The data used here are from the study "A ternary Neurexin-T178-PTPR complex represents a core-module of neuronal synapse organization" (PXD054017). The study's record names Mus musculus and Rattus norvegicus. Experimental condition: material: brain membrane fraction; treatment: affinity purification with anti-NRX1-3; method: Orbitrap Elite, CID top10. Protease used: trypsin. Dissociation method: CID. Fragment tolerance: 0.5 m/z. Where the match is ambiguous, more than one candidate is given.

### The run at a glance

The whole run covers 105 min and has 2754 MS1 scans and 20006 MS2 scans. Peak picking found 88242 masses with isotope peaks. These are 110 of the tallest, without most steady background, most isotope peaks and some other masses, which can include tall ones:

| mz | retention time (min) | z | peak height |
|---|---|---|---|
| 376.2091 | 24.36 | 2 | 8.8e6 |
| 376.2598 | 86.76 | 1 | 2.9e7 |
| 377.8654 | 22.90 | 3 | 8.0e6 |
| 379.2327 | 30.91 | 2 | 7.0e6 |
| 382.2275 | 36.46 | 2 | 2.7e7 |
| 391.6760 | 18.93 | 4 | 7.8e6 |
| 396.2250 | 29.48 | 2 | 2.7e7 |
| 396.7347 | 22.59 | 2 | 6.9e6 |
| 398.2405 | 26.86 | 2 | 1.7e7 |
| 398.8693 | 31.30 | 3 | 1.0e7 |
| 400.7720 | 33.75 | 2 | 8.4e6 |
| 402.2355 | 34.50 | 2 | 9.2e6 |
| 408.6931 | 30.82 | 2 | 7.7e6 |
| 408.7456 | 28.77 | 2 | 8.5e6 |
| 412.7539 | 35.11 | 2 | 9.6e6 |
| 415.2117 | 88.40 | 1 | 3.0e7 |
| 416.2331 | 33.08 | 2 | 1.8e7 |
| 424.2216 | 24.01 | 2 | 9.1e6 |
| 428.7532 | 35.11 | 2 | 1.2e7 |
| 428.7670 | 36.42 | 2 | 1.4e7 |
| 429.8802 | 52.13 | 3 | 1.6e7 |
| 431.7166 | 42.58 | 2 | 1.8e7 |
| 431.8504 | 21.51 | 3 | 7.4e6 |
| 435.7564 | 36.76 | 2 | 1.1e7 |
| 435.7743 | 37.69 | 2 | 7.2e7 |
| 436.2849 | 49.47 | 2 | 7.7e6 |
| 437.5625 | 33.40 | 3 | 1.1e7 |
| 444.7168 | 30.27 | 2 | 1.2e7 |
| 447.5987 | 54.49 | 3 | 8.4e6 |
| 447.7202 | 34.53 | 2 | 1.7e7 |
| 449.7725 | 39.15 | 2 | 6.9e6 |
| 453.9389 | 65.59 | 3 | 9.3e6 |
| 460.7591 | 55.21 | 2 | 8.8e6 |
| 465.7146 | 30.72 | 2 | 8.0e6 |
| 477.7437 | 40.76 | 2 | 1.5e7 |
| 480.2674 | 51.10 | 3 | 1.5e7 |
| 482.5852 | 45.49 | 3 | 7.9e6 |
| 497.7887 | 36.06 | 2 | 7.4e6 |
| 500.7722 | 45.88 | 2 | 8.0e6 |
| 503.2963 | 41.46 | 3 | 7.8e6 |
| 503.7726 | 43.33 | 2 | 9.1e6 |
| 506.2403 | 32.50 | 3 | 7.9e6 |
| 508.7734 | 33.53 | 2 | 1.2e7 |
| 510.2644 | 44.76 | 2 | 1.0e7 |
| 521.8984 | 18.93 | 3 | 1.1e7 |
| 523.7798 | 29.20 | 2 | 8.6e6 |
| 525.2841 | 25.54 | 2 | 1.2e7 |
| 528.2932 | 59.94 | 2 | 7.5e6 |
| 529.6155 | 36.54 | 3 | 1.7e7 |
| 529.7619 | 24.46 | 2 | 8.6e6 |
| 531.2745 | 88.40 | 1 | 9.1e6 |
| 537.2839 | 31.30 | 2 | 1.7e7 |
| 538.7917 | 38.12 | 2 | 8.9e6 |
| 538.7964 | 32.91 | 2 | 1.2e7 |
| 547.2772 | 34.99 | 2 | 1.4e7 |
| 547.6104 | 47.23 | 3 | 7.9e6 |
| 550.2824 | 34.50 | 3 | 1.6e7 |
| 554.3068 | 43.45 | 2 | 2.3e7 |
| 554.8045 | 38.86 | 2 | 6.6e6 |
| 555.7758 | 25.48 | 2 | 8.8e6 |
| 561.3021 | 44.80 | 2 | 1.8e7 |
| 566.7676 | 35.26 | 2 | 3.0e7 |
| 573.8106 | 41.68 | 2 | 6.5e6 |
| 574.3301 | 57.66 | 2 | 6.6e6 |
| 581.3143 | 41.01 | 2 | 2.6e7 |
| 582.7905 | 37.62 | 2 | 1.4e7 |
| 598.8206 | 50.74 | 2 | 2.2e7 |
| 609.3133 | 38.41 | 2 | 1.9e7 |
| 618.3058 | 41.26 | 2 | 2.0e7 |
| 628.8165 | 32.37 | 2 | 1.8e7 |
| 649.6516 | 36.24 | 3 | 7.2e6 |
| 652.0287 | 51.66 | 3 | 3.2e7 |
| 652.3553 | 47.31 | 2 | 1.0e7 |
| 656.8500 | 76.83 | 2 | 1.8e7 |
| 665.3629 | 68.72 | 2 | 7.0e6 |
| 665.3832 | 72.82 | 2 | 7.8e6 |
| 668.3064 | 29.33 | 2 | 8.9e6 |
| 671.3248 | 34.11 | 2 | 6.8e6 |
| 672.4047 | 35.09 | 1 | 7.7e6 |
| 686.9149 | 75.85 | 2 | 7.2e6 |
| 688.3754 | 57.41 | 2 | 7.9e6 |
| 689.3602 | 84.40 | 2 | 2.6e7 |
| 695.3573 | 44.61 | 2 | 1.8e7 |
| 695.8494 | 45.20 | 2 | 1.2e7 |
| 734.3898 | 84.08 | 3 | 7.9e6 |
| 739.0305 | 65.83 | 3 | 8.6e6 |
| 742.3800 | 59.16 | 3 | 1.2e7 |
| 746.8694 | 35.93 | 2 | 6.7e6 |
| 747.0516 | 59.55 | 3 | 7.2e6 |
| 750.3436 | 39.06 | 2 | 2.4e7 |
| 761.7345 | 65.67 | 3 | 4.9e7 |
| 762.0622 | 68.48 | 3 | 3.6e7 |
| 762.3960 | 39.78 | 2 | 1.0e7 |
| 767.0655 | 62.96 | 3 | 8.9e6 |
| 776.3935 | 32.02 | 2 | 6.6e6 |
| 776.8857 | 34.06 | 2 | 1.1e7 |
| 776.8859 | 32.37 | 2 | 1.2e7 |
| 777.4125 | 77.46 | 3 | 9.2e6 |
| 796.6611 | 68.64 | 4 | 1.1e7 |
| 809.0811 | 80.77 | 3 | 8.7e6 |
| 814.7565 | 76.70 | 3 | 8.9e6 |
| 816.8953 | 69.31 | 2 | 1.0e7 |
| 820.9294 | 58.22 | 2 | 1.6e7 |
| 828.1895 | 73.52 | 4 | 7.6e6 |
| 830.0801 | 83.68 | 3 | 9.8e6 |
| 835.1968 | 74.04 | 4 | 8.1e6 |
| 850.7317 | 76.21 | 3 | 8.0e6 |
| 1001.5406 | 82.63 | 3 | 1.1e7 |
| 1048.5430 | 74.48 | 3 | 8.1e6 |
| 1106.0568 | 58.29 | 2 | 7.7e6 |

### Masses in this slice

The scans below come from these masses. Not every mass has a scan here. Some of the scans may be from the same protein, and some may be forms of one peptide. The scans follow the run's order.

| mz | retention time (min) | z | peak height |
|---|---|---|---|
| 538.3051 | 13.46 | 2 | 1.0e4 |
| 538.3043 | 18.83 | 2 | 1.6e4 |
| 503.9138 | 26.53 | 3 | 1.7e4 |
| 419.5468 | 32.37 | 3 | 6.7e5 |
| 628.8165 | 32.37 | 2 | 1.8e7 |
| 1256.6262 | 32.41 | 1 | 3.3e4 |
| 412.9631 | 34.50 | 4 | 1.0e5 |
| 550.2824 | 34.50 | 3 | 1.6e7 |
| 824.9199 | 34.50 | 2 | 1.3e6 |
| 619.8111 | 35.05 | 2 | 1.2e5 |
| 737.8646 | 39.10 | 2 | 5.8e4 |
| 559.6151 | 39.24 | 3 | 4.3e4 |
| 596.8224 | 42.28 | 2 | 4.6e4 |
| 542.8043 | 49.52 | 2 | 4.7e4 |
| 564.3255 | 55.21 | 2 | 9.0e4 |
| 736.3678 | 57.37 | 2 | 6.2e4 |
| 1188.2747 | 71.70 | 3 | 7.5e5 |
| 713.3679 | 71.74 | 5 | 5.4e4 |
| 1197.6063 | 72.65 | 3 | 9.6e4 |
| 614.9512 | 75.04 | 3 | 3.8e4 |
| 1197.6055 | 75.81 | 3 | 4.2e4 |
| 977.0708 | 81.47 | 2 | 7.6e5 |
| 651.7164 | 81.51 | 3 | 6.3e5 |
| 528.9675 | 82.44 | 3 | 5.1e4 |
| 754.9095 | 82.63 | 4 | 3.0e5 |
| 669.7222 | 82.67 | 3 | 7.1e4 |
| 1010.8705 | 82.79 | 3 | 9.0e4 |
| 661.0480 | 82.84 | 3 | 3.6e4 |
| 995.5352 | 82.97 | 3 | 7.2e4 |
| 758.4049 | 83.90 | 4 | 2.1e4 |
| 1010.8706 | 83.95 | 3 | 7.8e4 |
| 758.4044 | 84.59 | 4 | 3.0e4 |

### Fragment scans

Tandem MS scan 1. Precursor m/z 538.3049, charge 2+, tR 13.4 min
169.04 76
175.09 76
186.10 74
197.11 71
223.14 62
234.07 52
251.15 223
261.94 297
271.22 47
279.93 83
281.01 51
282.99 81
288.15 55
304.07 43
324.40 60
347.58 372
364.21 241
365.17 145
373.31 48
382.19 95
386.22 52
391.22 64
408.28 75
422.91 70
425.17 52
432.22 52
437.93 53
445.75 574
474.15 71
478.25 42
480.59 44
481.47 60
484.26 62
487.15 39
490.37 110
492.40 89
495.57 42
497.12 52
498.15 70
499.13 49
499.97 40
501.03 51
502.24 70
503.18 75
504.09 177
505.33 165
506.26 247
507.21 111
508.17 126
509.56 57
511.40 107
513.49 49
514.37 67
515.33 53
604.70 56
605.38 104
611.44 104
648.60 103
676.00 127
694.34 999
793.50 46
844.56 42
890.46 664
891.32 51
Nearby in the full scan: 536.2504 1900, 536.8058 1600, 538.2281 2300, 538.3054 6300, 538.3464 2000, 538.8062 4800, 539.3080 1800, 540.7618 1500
What each peak is: 175.09 [y1 +R] | 484.26 [y4 +HGS[Formyl]] | 694.34 [y6 +PI] | 347.58 [y6²⁺] | 793.50 [y7 +V] | 890.46 [y8 +P] | 445.75 [y8²⁺] | 186.10 [b2 +GK] | 382.19 [b4 +PV] | 169.04 [b2-NH3] | 364.21 [b4-H2O] | 891.32 [y8 isotope]
Rank 1: GKPVPIHGS[Formyl]R, strong, 85%
Protein: 2',3'-cyclic-nucleotide 3'-phosphodiesterase (Cnp, P16330)

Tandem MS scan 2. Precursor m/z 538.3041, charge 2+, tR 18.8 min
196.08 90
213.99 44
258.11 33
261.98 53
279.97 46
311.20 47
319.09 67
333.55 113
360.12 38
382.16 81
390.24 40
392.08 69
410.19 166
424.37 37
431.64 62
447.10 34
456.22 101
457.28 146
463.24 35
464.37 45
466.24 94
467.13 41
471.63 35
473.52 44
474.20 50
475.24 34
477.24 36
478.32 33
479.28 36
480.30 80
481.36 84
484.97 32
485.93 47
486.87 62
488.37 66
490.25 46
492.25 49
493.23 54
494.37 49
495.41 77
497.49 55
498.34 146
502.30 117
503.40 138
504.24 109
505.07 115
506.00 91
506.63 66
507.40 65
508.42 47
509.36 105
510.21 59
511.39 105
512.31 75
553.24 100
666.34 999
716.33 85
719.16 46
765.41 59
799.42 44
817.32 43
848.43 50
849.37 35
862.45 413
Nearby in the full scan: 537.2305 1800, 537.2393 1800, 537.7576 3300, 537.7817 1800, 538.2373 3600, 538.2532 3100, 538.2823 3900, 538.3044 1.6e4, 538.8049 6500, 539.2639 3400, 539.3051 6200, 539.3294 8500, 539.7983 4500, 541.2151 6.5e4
What each peak is: 319.09 [y3 +GSR] | 456.22 [y4 +H] | 666.34 [y6 +PI] | 765.41 [y7 +V] | 862.45 [y8 +P] | 311.20 [b3 +GK[Formyl]P] | 410.19 [b4 +V] | 196.08 [b2-H2O] | 490.25 [b5-NH3] | 382.16 [a4] | 479.28 [a5]
Rank 1: GK[Formyl]PVPIHGSR, weak, 50%; alternatively [Formyl]-GKPVPIHGSR, very weak, 35%
Positional isomers that this scan does not fully resolve.
Protein: 2',3'-cyclic-nucleotide 3'-phosphodiesterase (Cnp, P16330)

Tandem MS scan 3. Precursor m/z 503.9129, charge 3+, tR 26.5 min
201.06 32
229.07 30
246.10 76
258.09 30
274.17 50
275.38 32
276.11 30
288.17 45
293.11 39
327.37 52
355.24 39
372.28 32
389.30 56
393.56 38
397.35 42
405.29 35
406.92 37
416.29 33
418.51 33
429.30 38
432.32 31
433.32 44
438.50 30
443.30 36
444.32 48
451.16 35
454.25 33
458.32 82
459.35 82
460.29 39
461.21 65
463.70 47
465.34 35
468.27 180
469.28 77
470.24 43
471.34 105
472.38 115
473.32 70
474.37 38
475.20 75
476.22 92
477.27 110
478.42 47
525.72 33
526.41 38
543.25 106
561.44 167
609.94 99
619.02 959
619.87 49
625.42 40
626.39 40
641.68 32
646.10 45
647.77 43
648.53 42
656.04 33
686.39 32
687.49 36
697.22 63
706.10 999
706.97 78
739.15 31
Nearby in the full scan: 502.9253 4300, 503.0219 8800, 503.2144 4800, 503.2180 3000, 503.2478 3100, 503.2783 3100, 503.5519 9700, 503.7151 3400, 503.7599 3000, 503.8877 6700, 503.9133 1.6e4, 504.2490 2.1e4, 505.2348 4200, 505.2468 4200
What each peak is: 472.38 [y4] | 619.02 [y11²⁺] | 706.10 [y12²⁺ +C[Propionamide]] | 471.34 [y12³⁺] | 274.17 [b2 +VC[Propionamide]] | 389.30 [b3 +D] | 543.25 [y5 or b5-H2O] | 561.44 [y10²⁺ or b5]
Rank 1: VC[Propionamide]DATYDKAPVEK, moderate, 75%
Protein: Protein tyrosine phosphatase type IVA 2 (Ptp4a2, O70274), if the peptide is right

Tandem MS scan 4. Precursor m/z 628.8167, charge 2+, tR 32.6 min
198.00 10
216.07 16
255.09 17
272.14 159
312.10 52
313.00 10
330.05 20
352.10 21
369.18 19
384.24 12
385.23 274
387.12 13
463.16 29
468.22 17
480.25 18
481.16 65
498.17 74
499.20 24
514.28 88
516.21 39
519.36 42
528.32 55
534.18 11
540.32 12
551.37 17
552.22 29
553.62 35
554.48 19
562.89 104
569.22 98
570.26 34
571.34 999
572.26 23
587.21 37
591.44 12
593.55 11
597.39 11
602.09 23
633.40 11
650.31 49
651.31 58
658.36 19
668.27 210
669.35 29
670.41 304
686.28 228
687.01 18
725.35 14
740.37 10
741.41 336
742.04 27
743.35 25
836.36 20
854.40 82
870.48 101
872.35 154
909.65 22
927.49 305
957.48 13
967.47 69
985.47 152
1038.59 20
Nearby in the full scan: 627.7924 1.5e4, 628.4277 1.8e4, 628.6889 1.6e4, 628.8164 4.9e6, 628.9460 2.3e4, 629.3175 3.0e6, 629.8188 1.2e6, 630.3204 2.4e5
What each peak is: 272.14 [y2 +PR] | 385.23 [y3 +L] | 514.28 [y4 +E] | 571.34 [y5 +G] | 670.41 [y6 +V] | 741.41 [y7 +A] | 870.48 [y8 +E] | 927.49 [y9 +G] | 528.32 [y10²⁺ +Q] | 330.05 [b4] | 516.21 [b6 +GE] | 587.21 [b7 +A] | 686.28 [b8 +V] | 743.35 [b9 +G] | 872.35 [b10 +E] | 985.47 [b11 +L] | 1038.59 [y10-NH3] | 562.89 [y11-H2O²⁺] | 312.10 [b4-H2O] | 498.17 [b6-H2O] | 569.22 [b7-H2O] | 668.27 [b8-H2O] | 854.40 [b10-H2O] | 967.47 [b11-H2O] | 572.26 [y5 isotope]
Rank 1: GGSQGEAVGELPR, very strong, 99%
Protein: 2',3'-cyclic-nucleotide 3'-phosphodiesterase (Cnp, P16330)

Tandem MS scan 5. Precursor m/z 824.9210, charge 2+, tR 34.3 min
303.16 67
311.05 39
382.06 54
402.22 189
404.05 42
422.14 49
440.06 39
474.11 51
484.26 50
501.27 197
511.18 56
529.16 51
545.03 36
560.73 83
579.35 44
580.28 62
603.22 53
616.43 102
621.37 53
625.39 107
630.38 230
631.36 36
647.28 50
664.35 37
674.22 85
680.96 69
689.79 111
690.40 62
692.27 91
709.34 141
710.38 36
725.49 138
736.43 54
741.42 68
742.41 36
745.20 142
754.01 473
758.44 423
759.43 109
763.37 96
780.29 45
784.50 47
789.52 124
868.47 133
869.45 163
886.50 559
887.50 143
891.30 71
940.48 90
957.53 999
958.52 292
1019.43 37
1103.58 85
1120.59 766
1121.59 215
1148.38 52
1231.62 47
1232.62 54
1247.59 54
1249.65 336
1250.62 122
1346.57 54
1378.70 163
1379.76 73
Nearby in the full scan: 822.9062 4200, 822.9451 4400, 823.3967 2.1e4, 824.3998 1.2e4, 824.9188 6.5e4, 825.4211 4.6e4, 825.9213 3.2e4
What each peak is: 303.16 [y2 +KR] | 402.22 [y3 +V] | 501.27 [y4 +V] | 630.38 [y5 +E] | 758.44 [y6 +Q] | 886.50 [y7 +Q] | 957.53 [y8 +A] | 1120.59 [y9 +Y] | 560.73 [y9²⁺] | 1249.65 [y10 +E] | 625.39 [y10²⁺] | 1378.70 [y11 +E] | 689.79 [y11²⁺] | 725.49 [y12²⁺ +A] | 754.01 [y13²⁺ +G] | 789.52 [y14²⁺ +A] | 529.16 [b6] | 692.27 [b7 +Y] | 763.37 [b8 +A] | 891.30 [b9 +Q] | 1019.43 [b10 +Q] | 1148.38 [b11 +E] | 1247.59 [b12 +V] | 1346.57 [b13 +V] | 484.26 [y4-NH3] | 741.42 [y6-NH3] | 868.47 [y7-H2O] | 869.45 [y7-NH3] | 940.48 [y8-NH3] | 1103.58 [y9-NH3] | 1231.62 [y10-H2O] | 1232.62 [y10-NH3] | 616.43 [y10-H2O²⁺] | 382.06 [b5-H2O] | 511.18 [b6-H2O] | 674.22 [b7-H2O] | 664.35 [a7] | 631.36 [y5 isotope] | 742.41 [y6-NH3 isotope] | 759.43 [y6 isotope] | 887.50 [y7 isotope] | 958.52 [y8 isotope] | 1121.59 [y9 isotope] | 1250.62 [y10 isotope] | 1379.76 [y11 isotope]
Rank 1: AAGAEEYAQQEVVKR, very strong, 99%
Protein: 2',3'-cyclic-nucleotide 3'-phosphodiesterase (Cnp, P16330)

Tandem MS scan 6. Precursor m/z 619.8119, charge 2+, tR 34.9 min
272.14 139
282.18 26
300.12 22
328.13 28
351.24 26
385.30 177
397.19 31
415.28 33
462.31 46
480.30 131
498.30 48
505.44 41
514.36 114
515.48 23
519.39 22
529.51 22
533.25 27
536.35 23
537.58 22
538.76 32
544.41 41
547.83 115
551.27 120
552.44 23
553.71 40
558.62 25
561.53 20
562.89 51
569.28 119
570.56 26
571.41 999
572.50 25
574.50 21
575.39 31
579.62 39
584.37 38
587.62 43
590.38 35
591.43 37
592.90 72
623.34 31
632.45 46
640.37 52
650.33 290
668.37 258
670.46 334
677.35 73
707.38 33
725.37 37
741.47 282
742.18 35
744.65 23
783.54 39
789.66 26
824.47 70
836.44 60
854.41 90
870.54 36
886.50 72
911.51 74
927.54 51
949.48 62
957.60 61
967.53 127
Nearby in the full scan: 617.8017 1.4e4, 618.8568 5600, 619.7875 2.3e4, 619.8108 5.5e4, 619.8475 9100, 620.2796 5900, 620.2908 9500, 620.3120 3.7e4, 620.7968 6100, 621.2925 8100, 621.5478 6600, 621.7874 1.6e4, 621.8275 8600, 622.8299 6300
Against scan 4, this peptide measures about 18.01 Da lighter. The peaks in common include that scan's y2, y3, y4, y5, y6, y7, y8 and y9. Moved by the same mass: scan 4's b6 to 498.30, b7 to 569.28, b8 to 668.37, b9 to 725.37, b10 to 854.41.
What each peak is: 272.14 [y2 +PR] | 385.30 [y3 +L] | 514.36 [y4 +E] | 571.41 [y5 +G] | 670.46 [y6 +V] | 741.47 [y7 +A] | 870.54 [y8 +E] | 927.54 [y9 +G] | 498.30 [b6] | 569.28 [b7 +A] | 668.37 [b8 +V] | 725.37 [b9 +G] | 854.41 [b10 +E] | 967.53 [b11 +L] | 351.24 [b5-H2O] | 480.30 [b6-H2O] | 551.27 [b7-H2O] | 650.33 [b8-H2O] | 707.38 [b9-H2O] | 836.44 [b10-H2O] | 949.48 [b11-H2O] | 640.37 [a8] | 515.48 [y4 isotope] | 552.44 [b7-H2O isotope] | 572.50 [y5 isotope]
Rank 1: GGS[Dehydrated]QGEAVGELPR, moderate, 80%
Protein: 2',3'-cyclic-nucleotide 3'-phosphodiesterase (Cnp, P16330), if the peptide is right

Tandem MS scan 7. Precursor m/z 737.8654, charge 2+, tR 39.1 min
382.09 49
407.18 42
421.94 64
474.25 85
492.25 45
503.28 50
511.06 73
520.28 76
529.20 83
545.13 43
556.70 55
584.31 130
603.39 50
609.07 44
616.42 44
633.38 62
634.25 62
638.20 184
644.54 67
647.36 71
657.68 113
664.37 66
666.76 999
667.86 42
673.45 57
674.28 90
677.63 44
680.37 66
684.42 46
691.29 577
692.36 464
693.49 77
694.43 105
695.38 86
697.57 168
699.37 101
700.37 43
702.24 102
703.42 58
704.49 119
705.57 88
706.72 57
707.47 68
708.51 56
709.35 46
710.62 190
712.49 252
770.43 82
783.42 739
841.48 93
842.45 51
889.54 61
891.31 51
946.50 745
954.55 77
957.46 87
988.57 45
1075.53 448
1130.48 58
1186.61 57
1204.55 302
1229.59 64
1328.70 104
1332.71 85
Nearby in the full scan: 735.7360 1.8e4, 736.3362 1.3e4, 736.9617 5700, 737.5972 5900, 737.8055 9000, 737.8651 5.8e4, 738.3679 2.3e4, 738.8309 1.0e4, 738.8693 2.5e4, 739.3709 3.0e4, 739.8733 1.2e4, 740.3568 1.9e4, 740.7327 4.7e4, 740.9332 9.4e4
Against scan 5, the neutral mass is about 174.11 Da lighter. Recurring here: that scan's b6 and b9. Shifted by that mass: that scan's y6 to 584.31 (y5 here), y7 to 712.49 (y6 here), y8 to 783.42 (y7 here), y9 to 946.50 (y8 here), y10 to 1075.53 (y9 here).
What each peak is: 584.31 [y5] | 712.49 [y6 +Q] | 783.42 [y7 +A] | 946.50 [y8 +Y] | 474.25 [y8²⁺] | 1075.53 [y9 +E] | 1204.55 [y10 +E] | 638.20 [y11²⁺ +A] | 1332.71 [y12 +G] | 666.76 [y12²⁺] | 702.24 [y13²⁺ +A] | 529.20 [b6] | 891.31 [b9 +YAQ] | 1130.48 [b11 +QE[Dehydrated]] | 1229.59 [b12 +V] | 1328.70 [b13 +V] | 694.43 [y6-H2O] | 1186.61 [y10-H2O] | 382.09 [b5-H2O] | 674.28 [b7-H2O] | 664.37 [a7]
Rank 1: AAGAEEYAQQE[Dehydrated]VVK, moderate, 80%
Protein: 2',3'-cyclic-nucleotide 3'-phosphodiesterase (Cnp, P16330), if the peptide is right

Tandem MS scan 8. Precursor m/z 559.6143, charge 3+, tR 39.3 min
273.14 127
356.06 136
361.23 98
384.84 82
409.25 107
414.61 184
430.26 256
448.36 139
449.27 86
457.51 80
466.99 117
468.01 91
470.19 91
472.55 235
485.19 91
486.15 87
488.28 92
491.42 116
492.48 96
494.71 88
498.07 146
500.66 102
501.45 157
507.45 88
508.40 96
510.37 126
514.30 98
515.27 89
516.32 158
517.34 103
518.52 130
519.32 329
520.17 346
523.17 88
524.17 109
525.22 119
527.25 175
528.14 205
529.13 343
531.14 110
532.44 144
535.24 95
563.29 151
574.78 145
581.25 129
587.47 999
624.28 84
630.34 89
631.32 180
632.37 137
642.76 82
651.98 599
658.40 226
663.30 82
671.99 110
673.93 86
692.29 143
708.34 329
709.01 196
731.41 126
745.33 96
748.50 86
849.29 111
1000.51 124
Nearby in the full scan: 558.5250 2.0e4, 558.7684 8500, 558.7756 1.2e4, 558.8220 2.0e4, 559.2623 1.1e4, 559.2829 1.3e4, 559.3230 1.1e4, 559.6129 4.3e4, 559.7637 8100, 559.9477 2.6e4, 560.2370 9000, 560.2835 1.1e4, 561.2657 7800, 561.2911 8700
What each peak is: 430.26 [y3 +VK[Formyl]R] | 658.40 [y5 +EV] | 457.51 [y7²⁺ +QQ] | 529.13 [b6] | 692.29 [b7 +Y] | 510.37 [b10²⁺ +AQQ] | 624.28 [b12²⁺ +EV] | 673.93 [b13²⁺ +V] | 745.33 [b8-H2O] | 574.78 [y9²⁺ or b11²⁺]
Rank 1: AAGAEEYAQQEVVK[Formyl]R, weak, 40%
Protein: 2',3'-cyclic-nucleotide 3'-phosphodiesterase (Cnp, P16330), if the peptide is right

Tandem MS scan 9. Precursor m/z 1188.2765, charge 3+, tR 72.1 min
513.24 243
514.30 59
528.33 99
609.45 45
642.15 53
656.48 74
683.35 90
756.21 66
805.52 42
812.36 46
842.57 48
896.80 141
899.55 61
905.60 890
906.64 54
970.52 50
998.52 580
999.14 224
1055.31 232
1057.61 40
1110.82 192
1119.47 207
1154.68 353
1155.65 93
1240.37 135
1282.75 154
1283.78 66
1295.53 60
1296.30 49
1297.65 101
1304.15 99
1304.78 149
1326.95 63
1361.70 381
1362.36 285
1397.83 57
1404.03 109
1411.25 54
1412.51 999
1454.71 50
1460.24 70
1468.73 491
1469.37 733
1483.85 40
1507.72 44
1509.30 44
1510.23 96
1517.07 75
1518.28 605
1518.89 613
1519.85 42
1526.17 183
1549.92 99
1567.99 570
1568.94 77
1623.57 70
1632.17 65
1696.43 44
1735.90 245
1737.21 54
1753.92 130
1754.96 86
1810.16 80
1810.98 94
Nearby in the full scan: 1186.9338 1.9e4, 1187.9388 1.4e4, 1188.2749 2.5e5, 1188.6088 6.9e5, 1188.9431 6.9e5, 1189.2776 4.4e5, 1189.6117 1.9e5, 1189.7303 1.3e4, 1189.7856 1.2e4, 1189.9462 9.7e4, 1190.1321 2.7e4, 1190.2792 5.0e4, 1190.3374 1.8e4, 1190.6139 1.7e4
What each peak is: 513.24 [y5] | 683.35 [y7 +GL] | 812.36 [y8 +E] | 899.55 [y9 +S] | 970.52 [y10 +A] | 1057.61 [y11 +S] | 1154.68 [y12 +P] | 1282.75 [y13 +K] | 642.15 [y13²⁺] | 1397.83 [y14 +D] | 756.21 [y15²⁺ +L] | 1810.16 [y18 +PSD] | 905.60 [y18²⁺] | 998.52 [y19²⁺ +W] | 1055.31 [y20²⁺ +L] | 1119.47 [y21²⁺ +Q] | 1240.37 [y23²⁺ +EL] | 1304.15 [y24²⁺ +Q] | 1361.70 [y25²⁺ +D] | 1412.51 [y26²⁺ +T] | 1468.73 [y27²⁺ +L] | 1518.28 [y28²⁺ +V] | 1632.17 [y30²⁺ +QV] | 528.33 [b6] | 1326.95 [b13] | 1454.71 [b14 +Q] | 1753.92 [b16 +LW] | 1297.65 [b24²⁺] | 1526.17 [b29²⁺] | 896.80 [y18-H2O²⁺] | 1509.30 [y28-H2O²⁺] | 1549.92 [b15-H2O] | 1735.90 [b16-H2O] | 1517.07 [b29-H2O²⁺] | 1567.99 [b15 or y29²⁺] | 514.30 [y5 isotope] | 1155.65 [y12 isotope] | 1283.78 [y13 isotope] | 1754.96 [b16 isotope] | 1810.98 [y18 isotope]
Rank 1: TAGAQVVLTDQELQLWPSDLDKPSASEGLPPGSR, very strong, 99%
Protein: 2',3'-cyclic-nucleotide 3'-phosphodiesterase (Cnp, P16330)

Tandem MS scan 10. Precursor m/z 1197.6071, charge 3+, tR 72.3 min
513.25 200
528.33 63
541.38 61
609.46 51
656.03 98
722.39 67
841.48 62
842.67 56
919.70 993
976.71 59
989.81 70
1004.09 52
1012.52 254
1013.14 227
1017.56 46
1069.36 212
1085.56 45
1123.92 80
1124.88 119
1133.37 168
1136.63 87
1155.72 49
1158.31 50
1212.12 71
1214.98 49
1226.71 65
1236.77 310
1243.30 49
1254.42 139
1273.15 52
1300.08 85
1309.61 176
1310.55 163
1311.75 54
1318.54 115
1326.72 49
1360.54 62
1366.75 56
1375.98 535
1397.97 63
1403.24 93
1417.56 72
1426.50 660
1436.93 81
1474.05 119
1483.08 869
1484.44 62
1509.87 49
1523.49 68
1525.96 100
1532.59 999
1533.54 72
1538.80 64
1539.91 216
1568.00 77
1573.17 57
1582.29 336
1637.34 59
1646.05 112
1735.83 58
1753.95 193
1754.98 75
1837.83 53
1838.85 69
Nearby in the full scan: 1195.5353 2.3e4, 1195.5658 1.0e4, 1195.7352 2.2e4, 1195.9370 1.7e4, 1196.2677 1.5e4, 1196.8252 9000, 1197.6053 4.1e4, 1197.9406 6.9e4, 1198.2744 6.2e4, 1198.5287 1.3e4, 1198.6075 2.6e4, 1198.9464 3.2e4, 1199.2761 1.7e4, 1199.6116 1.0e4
What each peak is: 513.25 [y5] | 1085.56 [y11] | 656.03 [y13²⁺ +KP] | 1538.80 [y15 +LD] | 1837.83 [y18 +PSD] | 919.70 [y18²⁺] | 1012.52 [y19²⁺ +W] | 1069.36 [y20²⁺ +L] | 1133.37 [y21²⁺ +Q] | 1254.42 [y23²⁺ +EL] | 1318.54 [y24²⁺ +Q] | 1375.98 [y25²⁺ +D] | 1426.50 [y26²⁺ +T] | 1532.59 [y28²⁺ +VL] | 1582.29 [y29²⁺ +V] | 1646.05 [y30²⁺ +Q] | 528.33 [b6] | 841.48 [b9 +VLT] | 1326.72 [b13] | 1568.00 [b15 +QL] | 1753.95 [b16 +W] | 1539.91 [b29²⁺] | 1366.75 [y25-H2O²⁺] | 722.39 [b8-H2O] | 1735.83 [b16-H2O] | 1483.08 [y27²⁺ or b28²⁺] | 1754.98 [b16 isotope] | 1838.85 [y18 isotope]
Rank 1: TAGAQVVLTDQELQLWPSDLDKPS[Formyl]ASEGLPPGSR, very weak, 20%; alternatively TAGAQVVLTDQELQLWPSDLDKPSAS[Formyl]EGLPPGSR, very weak, 15%
Positional isomers that this scan does not fully resolve.
Protein: 2',3'-cyclic-nucleotide 3'-phosphodiesterase (Cnp, P16330), if the peptide is right

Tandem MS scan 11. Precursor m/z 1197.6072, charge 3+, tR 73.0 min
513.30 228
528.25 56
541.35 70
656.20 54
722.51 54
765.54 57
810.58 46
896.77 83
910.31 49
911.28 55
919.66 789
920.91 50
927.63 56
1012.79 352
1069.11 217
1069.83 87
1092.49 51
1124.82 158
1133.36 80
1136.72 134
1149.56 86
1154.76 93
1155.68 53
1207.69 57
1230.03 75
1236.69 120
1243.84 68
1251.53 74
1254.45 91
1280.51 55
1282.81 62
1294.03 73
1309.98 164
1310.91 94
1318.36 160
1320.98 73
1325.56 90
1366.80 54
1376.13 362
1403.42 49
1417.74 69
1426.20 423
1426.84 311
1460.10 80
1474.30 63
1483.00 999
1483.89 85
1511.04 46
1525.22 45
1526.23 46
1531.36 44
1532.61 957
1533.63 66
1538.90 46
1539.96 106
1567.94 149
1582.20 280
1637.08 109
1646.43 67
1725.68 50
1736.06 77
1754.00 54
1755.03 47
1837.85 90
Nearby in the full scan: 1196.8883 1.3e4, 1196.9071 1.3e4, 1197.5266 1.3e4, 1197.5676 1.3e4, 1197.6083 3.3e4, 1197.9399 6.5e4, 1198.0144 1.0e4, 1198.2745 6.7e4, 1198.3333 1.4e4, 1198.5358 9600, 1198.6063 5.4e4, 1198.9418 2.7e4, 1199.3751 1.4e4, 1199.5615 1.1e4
What each peak is: 513.30 [y5] | 1154.76 [y12] | 1282.81 [y13 +K] | 1837.85 [y18] | 919.66 [y18²⁺] | 1012.79 [y19²⁺ +W] | 1069.11 [y20²⁺ +L] | 1133.36 [y21²⁺ +Q] | 1254.45 [y23²⁺ +EL] | 1318.36 [y24²⁺ +Q] | 1376.13 [y25²⁺ +D] | 1426.20 [y26²⁺ +T] | 1483.00 [y27²⁺ +L] | 1532.61 [y28²⁺ +V] | 1582.20 [y29²⁺ +V] | 528.25 [b6] | 1567.94 [b15] | 1754.00 [b16 +W] | 1539.96 [b29²⁺] | 1136.72 [y12-H2O] | 1366.80 [y25-H2O²⁺] | 722.51 [b8-H2O] | 1736.06 [b16-H2O] | 1637.08 [b31²⁺ or y30-H2O²⁺] | 1155.68 [y12 isotope] | 1755.03 [b16 isotope]
Rank 1: TAGAQVVLTDQELQLWPS[Formyl]DLDKPSASEGLPPGSR, very weak, 15%; alternatively TAGAQVVLTDQELQLWPSDLDKPSAS[Formyl]EGLPPGSR, very weak, 15%
Positional isomers that this scan does not fully resolve.
Protein: 2',3'-cyclic-nucleotide 3'-phosphodiesterase (Cnp, P16330), if the peptide is right

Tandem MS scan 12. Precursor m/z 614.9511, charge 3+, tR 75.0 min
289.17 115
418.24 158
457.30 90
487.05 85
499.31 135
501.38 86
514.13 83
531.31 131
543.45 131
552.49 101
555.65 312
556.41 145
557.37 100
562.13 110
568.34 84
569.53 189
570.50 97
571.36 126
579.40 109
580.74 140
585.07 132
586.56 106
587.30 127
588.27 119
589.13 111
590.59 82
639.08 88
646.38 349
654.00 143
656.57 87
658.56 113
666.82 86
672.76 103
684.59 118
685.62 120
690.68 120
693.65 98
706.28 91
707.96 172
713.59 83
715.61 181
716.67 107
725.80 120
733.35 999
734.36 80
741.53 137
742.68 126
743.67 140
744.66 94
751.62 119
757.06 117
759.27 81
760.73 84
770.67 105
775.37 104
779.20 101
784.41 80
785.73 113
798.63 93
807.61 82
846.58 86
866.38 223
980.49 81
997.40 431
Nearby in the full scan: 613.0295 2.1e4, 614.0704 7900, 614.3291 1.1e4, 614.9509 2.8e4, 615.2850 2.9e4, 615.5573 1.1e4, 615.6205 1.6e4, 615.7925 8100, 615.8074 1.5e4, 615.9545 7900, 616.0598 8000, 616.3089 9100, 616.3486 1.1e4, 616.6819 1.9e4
What each peak is: 418.24 [y3 +NER] | 531.31 [y4 +L] | 646.38 [y5 +D] | 733.35 [y6 +S] | 807.61 [y13²⁺] | 457.30 [b4] | 866.38 [b7 +MYD] | 997.40 [b8 +M] | 499.31 [b8²⁺] | 555.65 [b9²⁺ +I] | 713.59 [b12²⁺ +SDL]
Rank 1: TQNIMYDMISDLNER, very strong, 99%
Protein: Small conductance calcium-activated potassium channel protein 2 (Kcnn2, P58390)

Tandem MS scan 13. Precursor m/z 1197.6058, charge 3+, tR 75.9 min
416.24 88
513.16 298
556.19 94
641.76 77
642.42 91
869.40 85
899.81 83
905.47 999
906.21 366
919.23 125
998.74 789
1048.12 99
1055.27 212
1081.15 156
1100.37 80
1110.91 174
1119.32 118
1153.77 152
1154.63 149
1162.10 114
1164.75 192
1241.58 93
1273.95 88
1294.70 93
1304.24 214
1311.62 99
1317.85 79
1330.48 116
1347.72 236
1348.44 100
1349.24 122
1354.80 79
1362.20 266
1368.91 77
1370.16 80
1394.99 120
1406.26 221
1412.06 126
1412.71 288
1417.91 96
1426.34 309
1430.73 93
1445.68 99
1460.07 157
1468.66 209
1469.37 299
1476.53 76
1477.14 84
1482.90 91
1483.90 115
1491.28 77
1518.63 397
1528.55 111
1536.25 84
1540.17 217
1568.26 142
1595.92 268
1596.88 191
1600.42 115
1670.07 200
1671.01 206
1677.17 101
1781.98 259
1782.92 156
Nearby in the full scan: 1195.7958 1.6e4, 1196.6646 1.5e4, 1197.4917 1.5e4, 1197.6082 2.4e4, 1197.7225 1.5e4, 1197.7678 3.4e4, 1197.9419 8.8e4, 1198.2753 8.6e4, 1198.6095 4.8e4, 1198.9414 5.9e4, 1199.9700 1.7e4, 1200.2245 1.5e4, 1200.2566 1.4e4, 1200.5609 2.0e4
Compared with scan 9, the neutral mass is about 27.99 Da heavier. The peaks in common include that scan's y18²⁺, y19²⁺, y20²⁺, y21²⁺, y24²⁺, y26²⁺, y27²⁺ and y28²⁺. Moved by the same mass, divided by the ion's charge: scan 9's b6 to 556.19, b13 to 1354.80, b14 to 1482.90, b16 to 1781.98, b24²⁺ to 1311.62.
What each peak is: 416.24 [y4] | 513.16 [y5 +P] | 641.76 [y13²⁺] | 905.47 [y18²⁺] | 998.74 [y19²⁺ +W] | 1055.27 [y20²⁺ +L] | 1119.32 [y21²⁺ +Q] | 1304.24 [y24²⁺ +QEL] | 1412.06 [y26²⁺ +TD] | 1468.66 [y27²⁺ +L] | 1518.63 [y28²⁺ +V] | 1568.26 [y29²⁺ +V] | 556.19 [b6] | 869.40 [b9 +VLT] | 1241.58 [b12 +DQE] | 1354.80 [b13 +L] | 1482.90 [b14 +Q] | 1595.92 [b15 +L] | 1781.98 [b16 +W] | 1311.62 [b24²⁺] | 1540.17 [b29²⁺] | 1596.88 [b15 isotope] | 1782.92 [b16 isotope]
Rank 1: [Formyl]-TAGAQVVLTDQELQLWPSDLDKPSASEGLPPGSR, weak, 50%; alternatively T[Formyl]AGAQVVLTDQELQLWPSDLDKPSASEGLPPGSR, very weak, 25%
Positional isomers that this scan does not fully resolve.
Protein: 2',3'-cyclic-nucleotide 3'-phosphodiesterase (Cnp, P16330), if the peptide is right

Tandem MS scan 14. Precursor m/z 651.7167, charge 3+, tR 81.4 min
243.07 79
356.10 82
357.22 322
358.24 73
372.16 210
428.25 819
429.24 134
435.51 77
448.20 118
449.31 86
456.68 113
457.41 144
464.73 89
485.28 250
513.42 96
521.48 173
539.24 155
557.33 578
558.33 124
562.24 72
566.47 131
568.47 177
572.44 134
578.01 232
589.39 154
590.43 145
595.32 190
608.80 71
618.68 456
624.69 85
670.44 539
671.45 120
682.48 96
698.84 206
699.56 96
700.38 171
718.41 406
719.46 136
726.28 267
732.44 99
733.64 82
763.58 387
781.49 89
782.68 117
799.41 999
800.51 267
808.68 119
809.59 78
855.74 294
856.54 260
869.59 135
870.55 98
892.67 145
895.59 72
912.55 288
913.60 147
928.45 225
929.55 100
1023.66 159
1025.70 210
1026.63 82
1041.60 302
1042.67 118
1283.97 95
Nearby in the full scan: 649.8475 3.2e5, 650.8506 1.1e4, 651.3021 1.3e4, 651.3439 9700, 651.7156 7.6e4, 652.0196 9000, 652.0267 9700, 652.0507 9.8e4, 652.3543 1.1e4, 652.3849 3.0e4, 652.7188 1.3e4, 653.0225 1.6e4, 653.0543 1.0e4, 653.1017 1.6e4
What each peak is: 357.22 [y3 +PLK] | 428.25 [y4 +A] | 557.33 [y5 +E] | 670.44 [y6 +L] | 799.41 [y7 +E] | 456.68 [y8²⁺ +L] | 1025.70 [y9 +L] | 513.42 [y9²⁺] | 618.68 [y11²⁺ +PI] | 682.48 [y12²⁺ +Q] | 782.68 [y14²⁺ +LS] | 243.07 [b2 +EI] | 718.41 [b6] | 928.45 [b8 +PI] | 464.73 [b8²⁺] | 1041.60 [b9 +L] | 521.48 [b9²⁺] | 578.01 [b10²⁺ +L] | 698.84 [b12²⁺ +EL] | 763.58 [b13²⁺ +E] | 781.49 [y7-H2O] | 372.16 [b3-H2O] | 485.28 [b4-H2O] | 700.38 [b6-H2O] | 562.24 [a5] | 912.55 [y8 or y16²⁺] | 358.24 [y3 isotope] | 429.24 [y4 isotope] | 558.33 [y5 isotope] | 671.45 [y6 isotope] | 719.46 [b6 isotope] | 800.51 [y7 isotope] | 929.55 [b8 isotope] | 1026.63 [y9 isotope] | 1042.67 [b9 isotope]
Rank 1: EIFLSQPILLELEAPLK, very strong, 99%
Protein: Serine/threonine-protein phosphatase PP1-alpha catalytic subunit (Ppp1ca, P62137) (or a close relative)

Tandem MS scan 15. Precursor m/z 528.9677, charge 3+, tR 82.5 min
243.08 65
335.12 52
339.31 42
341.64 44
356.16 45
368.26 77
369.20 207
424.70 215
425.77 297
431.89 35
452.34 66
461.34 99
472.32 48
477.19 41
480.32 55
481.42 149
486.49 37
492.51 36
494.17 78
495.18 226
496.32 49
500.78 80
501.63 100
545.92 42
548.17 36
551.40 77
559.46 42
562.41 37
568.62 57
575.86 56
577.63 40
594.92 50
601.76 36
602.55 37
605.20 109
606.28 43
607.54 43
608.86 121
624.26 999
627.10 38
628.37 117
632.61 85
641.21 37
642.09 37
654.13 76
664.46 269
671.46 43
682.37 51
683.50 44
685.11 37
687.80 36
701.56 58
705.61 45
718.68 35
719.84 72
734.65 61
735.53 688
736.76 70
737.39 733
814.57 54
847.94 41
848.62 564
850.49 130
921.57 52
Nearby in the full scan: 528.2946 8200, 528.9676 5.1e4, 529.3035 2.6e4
What each peak is: 335.12 [y3 +GMK] | 495.18 [y4 +C[Carbamidomethyl]] | 624.26 [y5 +E] | 737.39 [y6 +I] | 369.20 [y6²⁺] | 850.49 [y7 +L] | 425.77 [y7²⁺] | 921.57 [y8 +A] | 461.34 [y8²⁺] | 480.32 [b5] | 551.40 [b6 +A] | 664.46 [b7 +L] | 735.53 [b8 +A] | 368.26 [b8²⁺] | 848.62 [b9 +L] | 424.70 [b9²⁺] | 481.42 [b10²⁺ +I] | 545.92 [b11²⁺ +E] | 496.32 [y4 isotope]
Rank 1: APVLVALALIEC[Carbamidomethyl]GMK, very strong, 99%
Protein: Protein tyrosine phosphatase type IVA 2 (Ptp4a2, O70274)

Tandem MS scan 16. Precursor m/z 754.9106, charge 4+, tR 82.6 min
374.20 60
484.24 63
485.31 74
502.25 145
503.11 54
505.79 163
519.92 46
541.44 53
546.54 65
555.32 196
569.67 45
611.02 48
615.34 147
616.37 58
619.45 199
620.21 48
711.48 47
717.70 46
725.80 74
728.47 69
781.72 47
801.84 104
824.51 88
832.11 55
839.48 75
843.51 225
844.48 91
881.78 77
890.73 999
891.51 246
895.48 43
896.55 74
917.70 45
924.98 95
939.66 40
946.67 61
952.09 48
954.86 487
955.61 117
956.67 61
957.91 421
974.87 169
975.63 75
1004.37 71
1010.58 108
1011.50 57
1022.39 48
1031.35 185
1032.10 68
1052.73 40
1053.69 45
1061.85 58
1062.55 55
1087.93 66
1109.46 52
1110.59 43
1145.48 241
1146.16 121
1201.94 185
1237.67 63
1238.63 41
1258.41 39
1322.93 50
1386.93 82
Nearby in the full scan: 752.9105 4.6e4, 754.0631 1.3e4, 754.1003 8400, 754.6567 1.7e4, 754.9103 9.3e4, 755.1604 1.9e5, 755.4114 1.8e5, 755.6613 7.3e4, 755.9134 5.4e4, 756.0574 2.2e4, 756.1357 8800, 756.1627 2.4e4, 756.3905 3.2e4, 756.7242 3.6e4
What each peak is: 374.20 [y3 +QVK] | 502.25 [y4 +Q] | 615.34 [y5 +L] | 843.51 [y7 +DI] | 890.73 [y16²⁺] | 954.86 [y17²⁺ +Q] | 1004.37 [y18²⁺ +V] | 1061.85 [y19²⁺ +D] | 824.51 [b8] | 895.48 [b9 +A] | 1010.58 [b10 +D] | 505.79 [b10²⁺] | 1109.46 [b11 +V] | 555.32 [b11²⁺] | 1237.67 [b12 +Q] | 619.45 [b12²⁺] | 832.11 [b16²⁺] | 974.87 [b19²⁺ +GLD] | 1031.35 [b20²⁺ +L] | 1145.48 [b22²⁺ +LD] | 1201.94 [b23²⁺ +I] | 1258.41 [b24²⁺ +L] | 485.31 [y4-NH3] | 711.48 [y6-NH3] | 939.66 [y8-NH3] | 503.11 [y4 isotope] | 616.37 [y5 isotope] | 844.48 [y7 isotope] | 1011.50 [b10 isotope] | 1110.59 [b11 isotope] | 1238.63 [b12 isotope]
Rank 1: AHVTLGC[Propionamide]AADVQPVQTGLDLLDILQQVK, moderate, 65%
Protein: 2',3'-cyclic-nucleotide 3'-phosphodiesterase (Cnp, P16330), if the peptide is right

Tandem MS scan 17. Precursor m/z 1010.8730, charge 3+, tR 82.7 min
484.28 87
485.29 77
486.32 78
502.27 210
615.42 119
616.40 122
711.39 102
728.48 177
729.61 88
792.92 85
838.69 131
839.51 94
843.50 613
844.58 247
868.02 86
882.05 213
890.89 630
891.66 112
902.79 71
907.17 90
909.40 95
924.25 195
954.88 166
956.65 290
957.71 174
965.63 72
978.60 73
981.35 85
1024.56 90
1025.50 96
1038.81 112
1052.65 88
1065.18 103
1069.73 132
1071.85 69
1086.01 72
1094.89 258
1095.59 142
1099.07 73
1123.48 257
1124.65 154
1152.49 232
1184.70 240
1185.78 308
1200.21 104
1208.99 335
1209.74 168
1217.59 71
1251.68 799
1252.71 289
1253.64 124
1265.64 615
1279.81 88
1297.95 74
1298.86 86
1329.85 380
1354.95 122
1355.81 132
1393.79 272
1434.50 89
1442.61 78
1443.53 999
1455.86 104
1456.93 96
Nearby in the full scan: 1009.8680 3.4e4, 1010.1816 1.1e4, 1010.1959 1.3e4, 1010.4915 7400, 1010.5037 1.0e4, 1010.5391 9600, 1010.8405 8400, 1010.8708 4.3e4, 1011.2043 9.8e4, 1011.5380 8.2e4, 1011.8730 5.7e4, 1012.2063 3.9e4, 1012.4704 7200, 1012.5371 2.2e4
What each peak is: 502.27 [y4] | 615.42 [y5 +L] | 728.48 [y6 +I] | 843.50 [y7 +D] | 956.65 [y8 +L] | 1069.73 [y9 +L] | 1184.70 [y10 +D] | 1354.95 [y12 +GL] | 1455.86 [y13 +T] | 792.92 [y14²⁺ +Q] | 890.89 [y16²⁺ +PV] | 954.88 [y17²⁺ +Q] | 909.40 [b9] | 1024.56 [b10 +D] | 1123.48 [b11 +V] | 1251.68 [b12 +Q] | 924.25 [b18²⁺] | 981.35 [b19²⁺ +D] | 1094.89 [b21²⁺ +LL] | 1208.99 [b23²⁺ +DI] | 1265.64 [b24²⁺ +L] | 1442.61 [b27²⁺ +QQV] | 484.28 [y4-H2O] | 1279.81 [y11-H2O] | 1095.59 [a11] | 1052.65 [y9-NH3 or y19-H2O²⁺] | 729.61 [y6 isotope] | 844.58 [y7 isotope] | 957.71 [y8 isotope] | 1124.65 [b11 isotope] | 1252.71 [b12 isotope] | 1456.93 [y13 isotope]
Rank 1: [Formyl]-AHVTLGC[Carbamidomethyl]AADVQPVQTGLDLLDILQQVK, weak, 45%; alternatively AHVT[Formyl]LGC[Carbamidomethyl]AADVQPVQTGLDLLDILQQVK, very weak, 20%
Positional isomers that this scan does not fully resolve.
Protein: 2',3'-cyclic-nucleotide 3'-phosphodiesterase (Cnp, P16330), if the peptide is right

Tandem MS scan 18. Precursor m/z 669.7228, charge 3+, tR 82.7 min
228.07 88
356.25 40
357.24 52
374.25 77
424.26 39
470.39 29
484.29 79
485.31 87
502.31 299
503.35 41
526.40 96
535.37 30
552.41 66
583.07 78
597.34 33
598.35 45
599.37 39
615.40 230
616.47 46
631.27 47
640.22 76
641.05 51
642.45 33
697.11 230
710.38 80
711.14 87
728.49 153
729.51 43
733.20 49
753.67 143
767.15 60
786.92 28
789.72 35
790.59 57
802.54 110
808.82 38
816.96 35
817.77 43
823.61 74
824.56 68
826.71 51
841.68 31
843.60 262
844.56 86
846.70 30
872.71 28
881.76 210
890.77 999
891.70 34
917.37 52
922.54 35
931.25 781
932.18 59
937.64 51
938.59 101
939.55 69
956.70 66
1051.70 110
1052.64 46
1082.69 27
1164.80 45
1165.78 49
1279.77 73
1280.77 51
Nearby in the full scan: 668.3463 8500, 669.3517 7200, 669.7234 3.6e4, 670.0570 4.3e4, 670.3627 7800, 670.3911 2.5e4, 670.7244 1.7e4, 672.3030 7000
What each peak is: 374.25 [y3 +QVK] | 502.31 [y4 +Q] | 615.40 [y5 +L] | 728.49 [y6 +I] | 843.60 [y7 +D] | 956.70 [y8 +L] | 890.77 [y16²⁺] | 228.07 [b2 +VQ] | 424.26 [b4 +PV] | 552.41 [b5 +Q] | 710.38 [b7 +TG] | 823.61 [b8 +L] | 1051.70 [b10 +DL] | 1164.80 [b11 +L] | 583.07 [b11²⁺] | 697.11 [b13²⁺ +DI] | 753.67 [b14²⁺ +L] | 931.25 [b17²⁺ +QQV] | 357.24 [y3-NH3] | 484.29 [y4-H2O] | 485.31 [y4-NH3] | 598.35 [y5-NH3] | 526.40 [b10²⁺ or y9-H2O²⁺] | 881.76 [b16²⁺ or y16-H2O²⁺] | 938.59 [b9 or y8-H2O] | 503.35 [y4 isotope] | 616.47 [y5 isotope] | 729.51 [y6 isotope] | 844.56 [y7 isotope] | 1052.64 [b10 isotope]
Rank 1: VQPVQTGLDLLDILQQVK, very strong, 99%
Protein: 2',3'-cyclic-nucleotide 3'-phosphodiesterase (Cnp, P16330)

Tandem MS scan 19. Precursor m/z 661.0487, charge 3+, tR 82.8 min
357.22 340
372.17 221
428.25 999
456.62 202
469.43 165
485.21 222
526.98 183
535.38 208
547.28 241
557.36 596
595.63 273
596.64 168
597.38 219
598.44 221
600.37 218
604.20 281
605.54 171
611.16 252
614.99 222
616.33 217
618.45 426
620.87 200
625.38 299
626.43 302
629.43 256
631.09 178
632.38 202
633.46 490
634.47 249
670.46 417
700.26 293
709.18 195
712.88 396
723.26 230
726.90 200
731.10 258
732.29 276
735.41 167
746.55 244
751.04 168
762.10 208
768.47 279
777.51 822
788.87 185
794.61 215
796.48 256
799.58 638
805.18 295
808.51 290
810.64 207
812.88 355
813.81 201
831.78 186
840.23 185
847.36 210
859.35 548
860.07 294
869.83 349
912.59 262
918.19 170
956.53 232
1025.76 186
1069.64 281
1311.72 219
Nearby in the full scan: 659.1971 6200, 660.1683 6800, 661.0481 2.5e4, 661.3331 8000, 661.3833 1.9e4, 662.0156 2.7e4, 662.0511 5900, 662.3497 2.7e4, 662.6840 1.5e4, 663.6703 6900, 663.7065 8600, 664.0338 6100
Against scan 14, the neutral mass is about 28.00 Da heavier. The peaks in common include that scan's y3, y4, y5, y6, y7 and y9. Moved by the same mass, divided by the ion's charge: that scan's b6 to 746.55, b8 to 956.53, b9 to 1069.64, b9²⁺ to 535.38, b12²⁺ to 712.88.
What each peak is: 357.22 [y3 +PLK] | 428.25 [y4 +A] | 557.36 [y5 +E] | 670.46 [y6 +L] | 799.58 [y7 +E] | 912.59 [y8 +L] | 1025.76 [y9 +L] | 796.48 [y14²⁺] | 869.83 [y15²⁺ +F] | 746.55 [b6] | 956.53 [b8 +PI] | 1069.64 [b9 +L] | 535.38 [b9²⁺] | 1311.72 [b11 +LE] | 712.88 [b12²⁺ +L] | 777.51 [b13²⁺ +E] | 812.88 [b14²⁺ +A] | 600.37 [b5-H2O] | 768.47 [b13-H2O²⁺] | 618.45 [y11²⁺ or b5]
Rank 1: EIFLS[Formyl]QPILLELEAPLK, moderate, 75%
Protein: Serine/threonine-protein phosphatase PP1-alpha catalytic subunit (Ppp1ca, P62137) (or a close relative), if the peptide is right

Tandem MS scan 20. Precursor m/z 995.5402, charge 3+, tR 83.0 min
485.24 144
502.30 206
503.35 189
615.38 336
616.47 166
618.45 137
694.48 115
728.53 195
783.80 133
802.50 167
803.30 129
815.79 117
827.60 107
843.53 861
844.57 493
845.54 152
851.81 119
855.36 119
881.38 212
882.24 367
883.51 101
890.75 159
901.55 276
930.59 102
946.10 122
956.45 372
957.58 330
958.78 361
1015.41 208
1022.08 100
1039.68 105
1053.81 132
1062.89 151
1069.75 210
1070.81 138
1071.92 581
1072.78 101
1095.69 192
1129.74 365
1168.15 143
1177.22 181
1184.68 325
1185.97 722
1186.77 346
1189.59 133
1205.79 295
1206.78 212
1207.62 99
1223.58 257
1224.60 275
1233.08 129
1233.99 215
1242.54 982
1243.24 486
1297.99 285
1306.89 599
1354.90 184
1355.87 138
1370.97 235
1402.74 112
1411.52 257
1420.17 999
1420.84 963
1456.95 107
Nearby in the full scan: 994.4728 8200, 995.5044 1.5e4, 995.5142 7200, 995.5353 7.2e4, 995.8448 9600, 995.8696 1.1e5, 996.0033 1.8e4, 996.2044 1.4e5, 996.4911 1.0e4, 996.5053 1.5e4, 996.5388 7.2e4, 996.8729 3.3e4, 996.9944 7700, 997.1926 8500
What each peak is: 502.30 [y4] | 615.38 [y5 +L] | 728.53 [y6 +I] | 843.53 [y7 +D] | 956.45 [y8 +L] | 1069.75 [y9 +L] | 1184.68 [y10 +D] | 1354.90 [y12 +GL] | 783.80 [y14²⁺ +QT[Dehydrated]] | 881.38 [b9] | 1223.58 [b12 +DVQ] | 815.79 [b16²⁺] | 958.78 [b19²⁺ +GLD] | 1071.92 [b21²⁺ +LL] | 1185.97 [b23²⁺ +DI] | 1242.54 [b24²⁺ +L] | 1420.17 [b27²⁺ +QQV] | 485.24 [y4-NH3] | 1420.84 [y13-NH3] | 616.47 [y5 isotope] | 1070.81 [y9 isotope] | 1355.87 [y12 isotope]
Rank 1: AHVTLGC[Carbamidomethyl]AADVQPVQT[Dehydrated]GLDLLDILQQVK, very weak, 30%; alternatively AHVTLGC[Carbamidomethyl]AAD[Dehydrated]VQPVQTGLDLLDILQQVK, very weak, 5%
Positional isomers that this scan does not fully resolve.
Protein: 2',3'-cyclic-nucleotide 3'-phosphodiesterase (Cnp, P16330), if the peptide is right

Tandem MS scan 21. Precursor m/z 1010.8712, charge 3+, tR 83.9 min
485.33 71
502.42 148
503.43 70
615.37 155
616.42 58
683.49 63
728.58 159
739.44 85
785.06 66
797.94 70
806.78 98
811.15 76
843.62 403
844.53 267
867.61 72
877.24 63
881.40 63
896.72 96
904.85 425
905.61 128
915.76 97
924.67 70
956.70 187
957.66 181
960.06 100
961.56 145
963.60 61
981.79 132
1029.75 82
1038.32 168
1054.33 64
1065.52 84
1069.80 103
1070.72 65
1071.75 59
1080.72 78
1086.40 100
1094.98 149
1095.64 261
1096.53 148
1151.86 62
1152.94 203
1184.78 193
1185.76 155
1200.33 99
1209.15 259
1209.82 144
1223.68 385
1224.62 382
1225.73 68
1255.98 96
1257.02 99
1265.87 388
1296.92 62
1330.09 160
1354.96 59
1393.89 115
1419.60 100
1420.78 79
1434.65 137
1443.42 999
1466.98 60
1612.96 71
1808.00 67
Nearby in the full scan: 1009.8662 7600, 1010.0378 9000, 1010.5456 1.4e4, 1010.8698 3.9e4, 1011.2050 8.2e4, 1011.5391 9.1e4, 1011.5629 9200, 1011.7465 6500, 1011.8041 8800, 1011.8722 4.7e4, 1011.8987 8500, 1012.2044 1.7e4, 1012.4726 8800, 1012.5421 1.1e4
Against scan 18, the neutral mass is about 1023.45 Da heavier. The peaks in common include scan 18's y4, y5, y6, y7 and y8. Moved by the same mass, divided by the ion's charge: that scan's b11²⁺ to 1094.98 (b21²⁺ here).
What each peak is: 502.42 [y4] | 615.37 [y5 +L] | 728.58 [y6 +I] | 843.62 [y7 +D] | 956.70 [y8 +L] | 1069.80 [y9 +L] | 1184.78 [y10 +D] | 1354.96 [y12 +GL] | 806.78 [y14²⁺ +QT[Formyl]] | 1808.00 [y16 +PV] | 904.85 [y16²⁺] | 739.44 [b7] | 881.40 [b9 +AA] | 1095.64 [b11 +DV] | 1223.68 [b12 +Q] | 867.61 [b17²⁺] | 981.79 [b19²⁺ +LD] | 1038.32 [b20²⁺ +L] | 1094.98 [b21²⁺ +L] | 485.33 [y4-NH3] | 1466.98 [y13-NH3] | 616.42 [y5 isotope] | 844.53 [y7 isotope] | 1070.72 [y9 isotope] | 1096.53 [b11 isotope] | 1185.76 [y10 isotope]
Rank 1: AHVTLGC[Carbamidomethyl]AADVQPVQT[Formyl]GLDLLDILQQVK, strong, 85%
Protein: 2',3'-cyclic-nucleotide 3'-phosphodiesterase (Cnp, P16330)

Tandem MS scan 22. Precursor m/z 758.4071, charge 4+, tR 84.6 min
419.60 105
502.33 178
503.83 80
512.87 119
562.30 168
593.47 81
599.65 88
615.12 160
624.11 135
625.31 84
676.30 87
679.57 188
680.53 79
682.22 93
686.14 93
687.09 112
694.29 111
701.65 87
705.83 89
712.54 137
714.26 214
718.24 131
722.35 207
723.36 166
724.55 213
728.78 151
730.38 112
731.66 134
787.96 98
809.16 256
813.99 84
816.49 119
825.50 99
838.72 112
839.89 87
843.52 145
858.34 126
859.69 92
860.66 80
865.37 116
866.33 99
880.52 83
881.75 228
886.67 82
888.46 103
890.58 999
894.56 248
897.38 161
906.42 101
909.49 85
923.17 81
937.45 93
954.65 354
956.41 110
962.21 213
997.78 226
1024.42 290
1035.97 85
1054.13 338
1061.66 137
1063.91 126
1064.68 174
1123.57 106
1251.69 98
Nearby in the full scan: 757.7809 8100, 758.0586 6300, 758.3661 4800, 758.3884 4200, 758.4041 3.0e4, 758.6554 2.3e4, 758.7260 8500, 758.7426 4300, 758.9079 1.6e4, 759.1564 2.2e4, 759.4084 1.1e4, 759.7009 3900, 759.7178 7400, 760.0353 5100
What each peak is: 502.33 [y4] | 843.52 [y7 +DIL] | 956.41 [y8 +L] | 890.58 [y16²⁺] | 954.65 [y17²⁺ +Q] | 1061.66 [y19²⁺ +DV] | 909.49 [b9] | 1024.42 [b10 +D] | 512.87 [b10²⁺] | 1123.57 [b11 +V] | 562.30 [b11²⁺] | 1251.69 [b12 +Q] | 724.55 [b14²⁺ +PV] | 825.50 [y7-H2O]
Rank 1: [Formyl]-AHVTLGC[Carbamidomethyl]AADVQPVQTGLDLLDILQQVK, very weak, 20%; alternatively AHVT[Formyl]LGC[Carbamidomethyl]AADVQPVQTGLDLLDILQQVK, very weak, 10%
Positional isomers that this scan does not fully resolve.
Protein: 2',3'-cyclic-nucleotide 3'-phosphodiesterase (Cnp, P16330), if the peptide is right

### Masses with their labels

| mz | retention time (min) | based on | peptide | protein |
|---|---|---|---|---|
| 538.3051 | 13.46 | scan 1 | GKPVPIHGS[Formyl]R | Cnp |
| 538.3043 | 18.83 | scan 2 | GK[Formyl]PVPIHGSR (site uncertain) | Cnp |
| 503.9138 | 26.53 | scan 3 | VC[Propionamide]DATYDKAPVEK (uncertain) | Ptp4a2, if the peptide is right |
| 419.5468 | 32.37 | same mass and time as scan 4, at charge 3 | GGSQGEAVGELPR | Cnp |
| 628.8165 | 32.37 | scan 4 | GGSQGEAVGELPR | Cnp |
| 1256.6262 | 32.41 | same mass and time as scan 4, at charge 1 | GGSQGEAVGELPR | Cnp |
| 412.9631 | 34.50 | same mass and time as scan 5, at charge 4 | AAGAEEYAQQEVVKR | Cnp |
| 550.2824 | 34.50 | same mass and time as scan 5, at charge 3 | AAGAEEYAQQEVVKR | Cnp |
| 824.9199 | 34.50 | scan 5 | AAGAEEYAQQEVVKR | Cnp |
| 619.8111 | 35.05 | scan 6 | GGS[Dehydrated]QGEAVGELPR (uncertain) | Cnp, if the peptide is right |
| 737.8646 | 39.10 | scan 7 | AAGAEEYAQQE[Dehydrated]VVK (uncertain) | Cnp, if the peptide is right |
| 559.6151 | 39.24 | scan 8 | AAGAEEYAQQEVVK[Formyl]R (only a guess) | Cnp, if the peptide is right |
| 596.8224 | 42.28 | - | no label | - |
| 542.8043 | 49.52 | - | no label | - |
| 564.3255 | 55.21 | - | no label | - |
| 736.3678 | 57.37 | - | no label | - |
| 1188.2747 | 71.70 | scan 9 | TAGAQVVLTDQELQLWPSDLDKPSASEGLPPGSR | Cnp |
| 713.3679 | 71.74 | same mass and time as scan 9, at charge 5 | TAGAQVVLTDQELQLWPSDLDKPSASEGLPPGSR | Cnp |
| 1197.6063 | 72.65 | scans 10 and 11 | TAGAQVVLTDQELQLWPSDLDKPS[Formyl]ASEGLPPGSR (only a guess) | Cnp, if the peptide is right |
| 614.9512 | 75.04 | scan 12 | TQNIMYDMISDLNER | Kcnn2 |
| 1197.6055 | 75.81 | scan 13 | [Formyl]-TAGAQVVLTDQELQLWPSDLDKPSASEGLPPGSR (uncertain) | Cnp, if the peptide is right |
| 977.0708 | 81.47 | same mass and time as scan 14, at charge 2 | EIFLSQPILLELEAPLK | Ppp1ca (or a close relative) |
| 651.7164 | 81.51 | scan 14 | EIFLSQPILLELEAPLK | Ppp1ca (or a close relative) |
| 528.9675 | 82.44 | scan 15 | APVLVALALIEC[Carbamidomethyl]GMK | Ptp4a2 |
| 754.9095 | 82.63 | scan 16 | AHVTLGC[Propionamide]AADVQPVQTGLDLLDILQQVK (uncertain) | Cnp, if the peptide is right |
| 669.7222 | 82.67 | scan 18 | VQPVQTGLDLLDILQQVK | Cnp |
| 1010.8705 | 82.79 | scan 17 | [Formyl]-AHVTLGC[Carbamidomethyl]AADVQPVQTGLDLLDILQQVK (only a guess) | Cnp, if the peptide is right |
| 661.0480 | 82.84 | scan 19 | EIFLS[Formyl]QPILLELEAPLK (uncertain) | Ppp1ca (or a close relative), if the peptide is right |
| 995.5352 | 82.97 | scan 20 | AHVTLGC[Carbamidomethyl]AADVQPVQT[Dehydrated]GLDLLDILQQVK (only a guess) | Cnp, if the peptide is right |
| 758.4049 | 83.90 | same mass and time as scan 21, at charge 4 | AHVTLGC[Carbamidomethyl]AADVQPVQT[Formyl]GLDLLDILQQVK | Cnp |
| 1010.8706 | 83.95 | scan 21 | AHVTLGC[Carbamidomethyl]AADVQPVQT[Formyl]GLDLLDILQQVK | Cnp |
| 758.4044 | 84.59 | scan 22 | [Formyl]-AHVTLGC[Carbamidomethyl]AADVQPVQTGLDLLDILQQVK (only a guess) | Cnp, if the peptide is right |

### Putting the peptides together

- Scans 1, 2, 4, 5, 9, 18 and 21: 6 peptides of 2',3'-cyclic-nucleotide 3'-phosphodiesterase (Cnp, P16330). These scans cover residues 261-275, 294-368 and 400-409 of its 420 residues. Scans 6, 7, 8, 10, 11, 13, 16, 17, 20 and 22 may belong here too.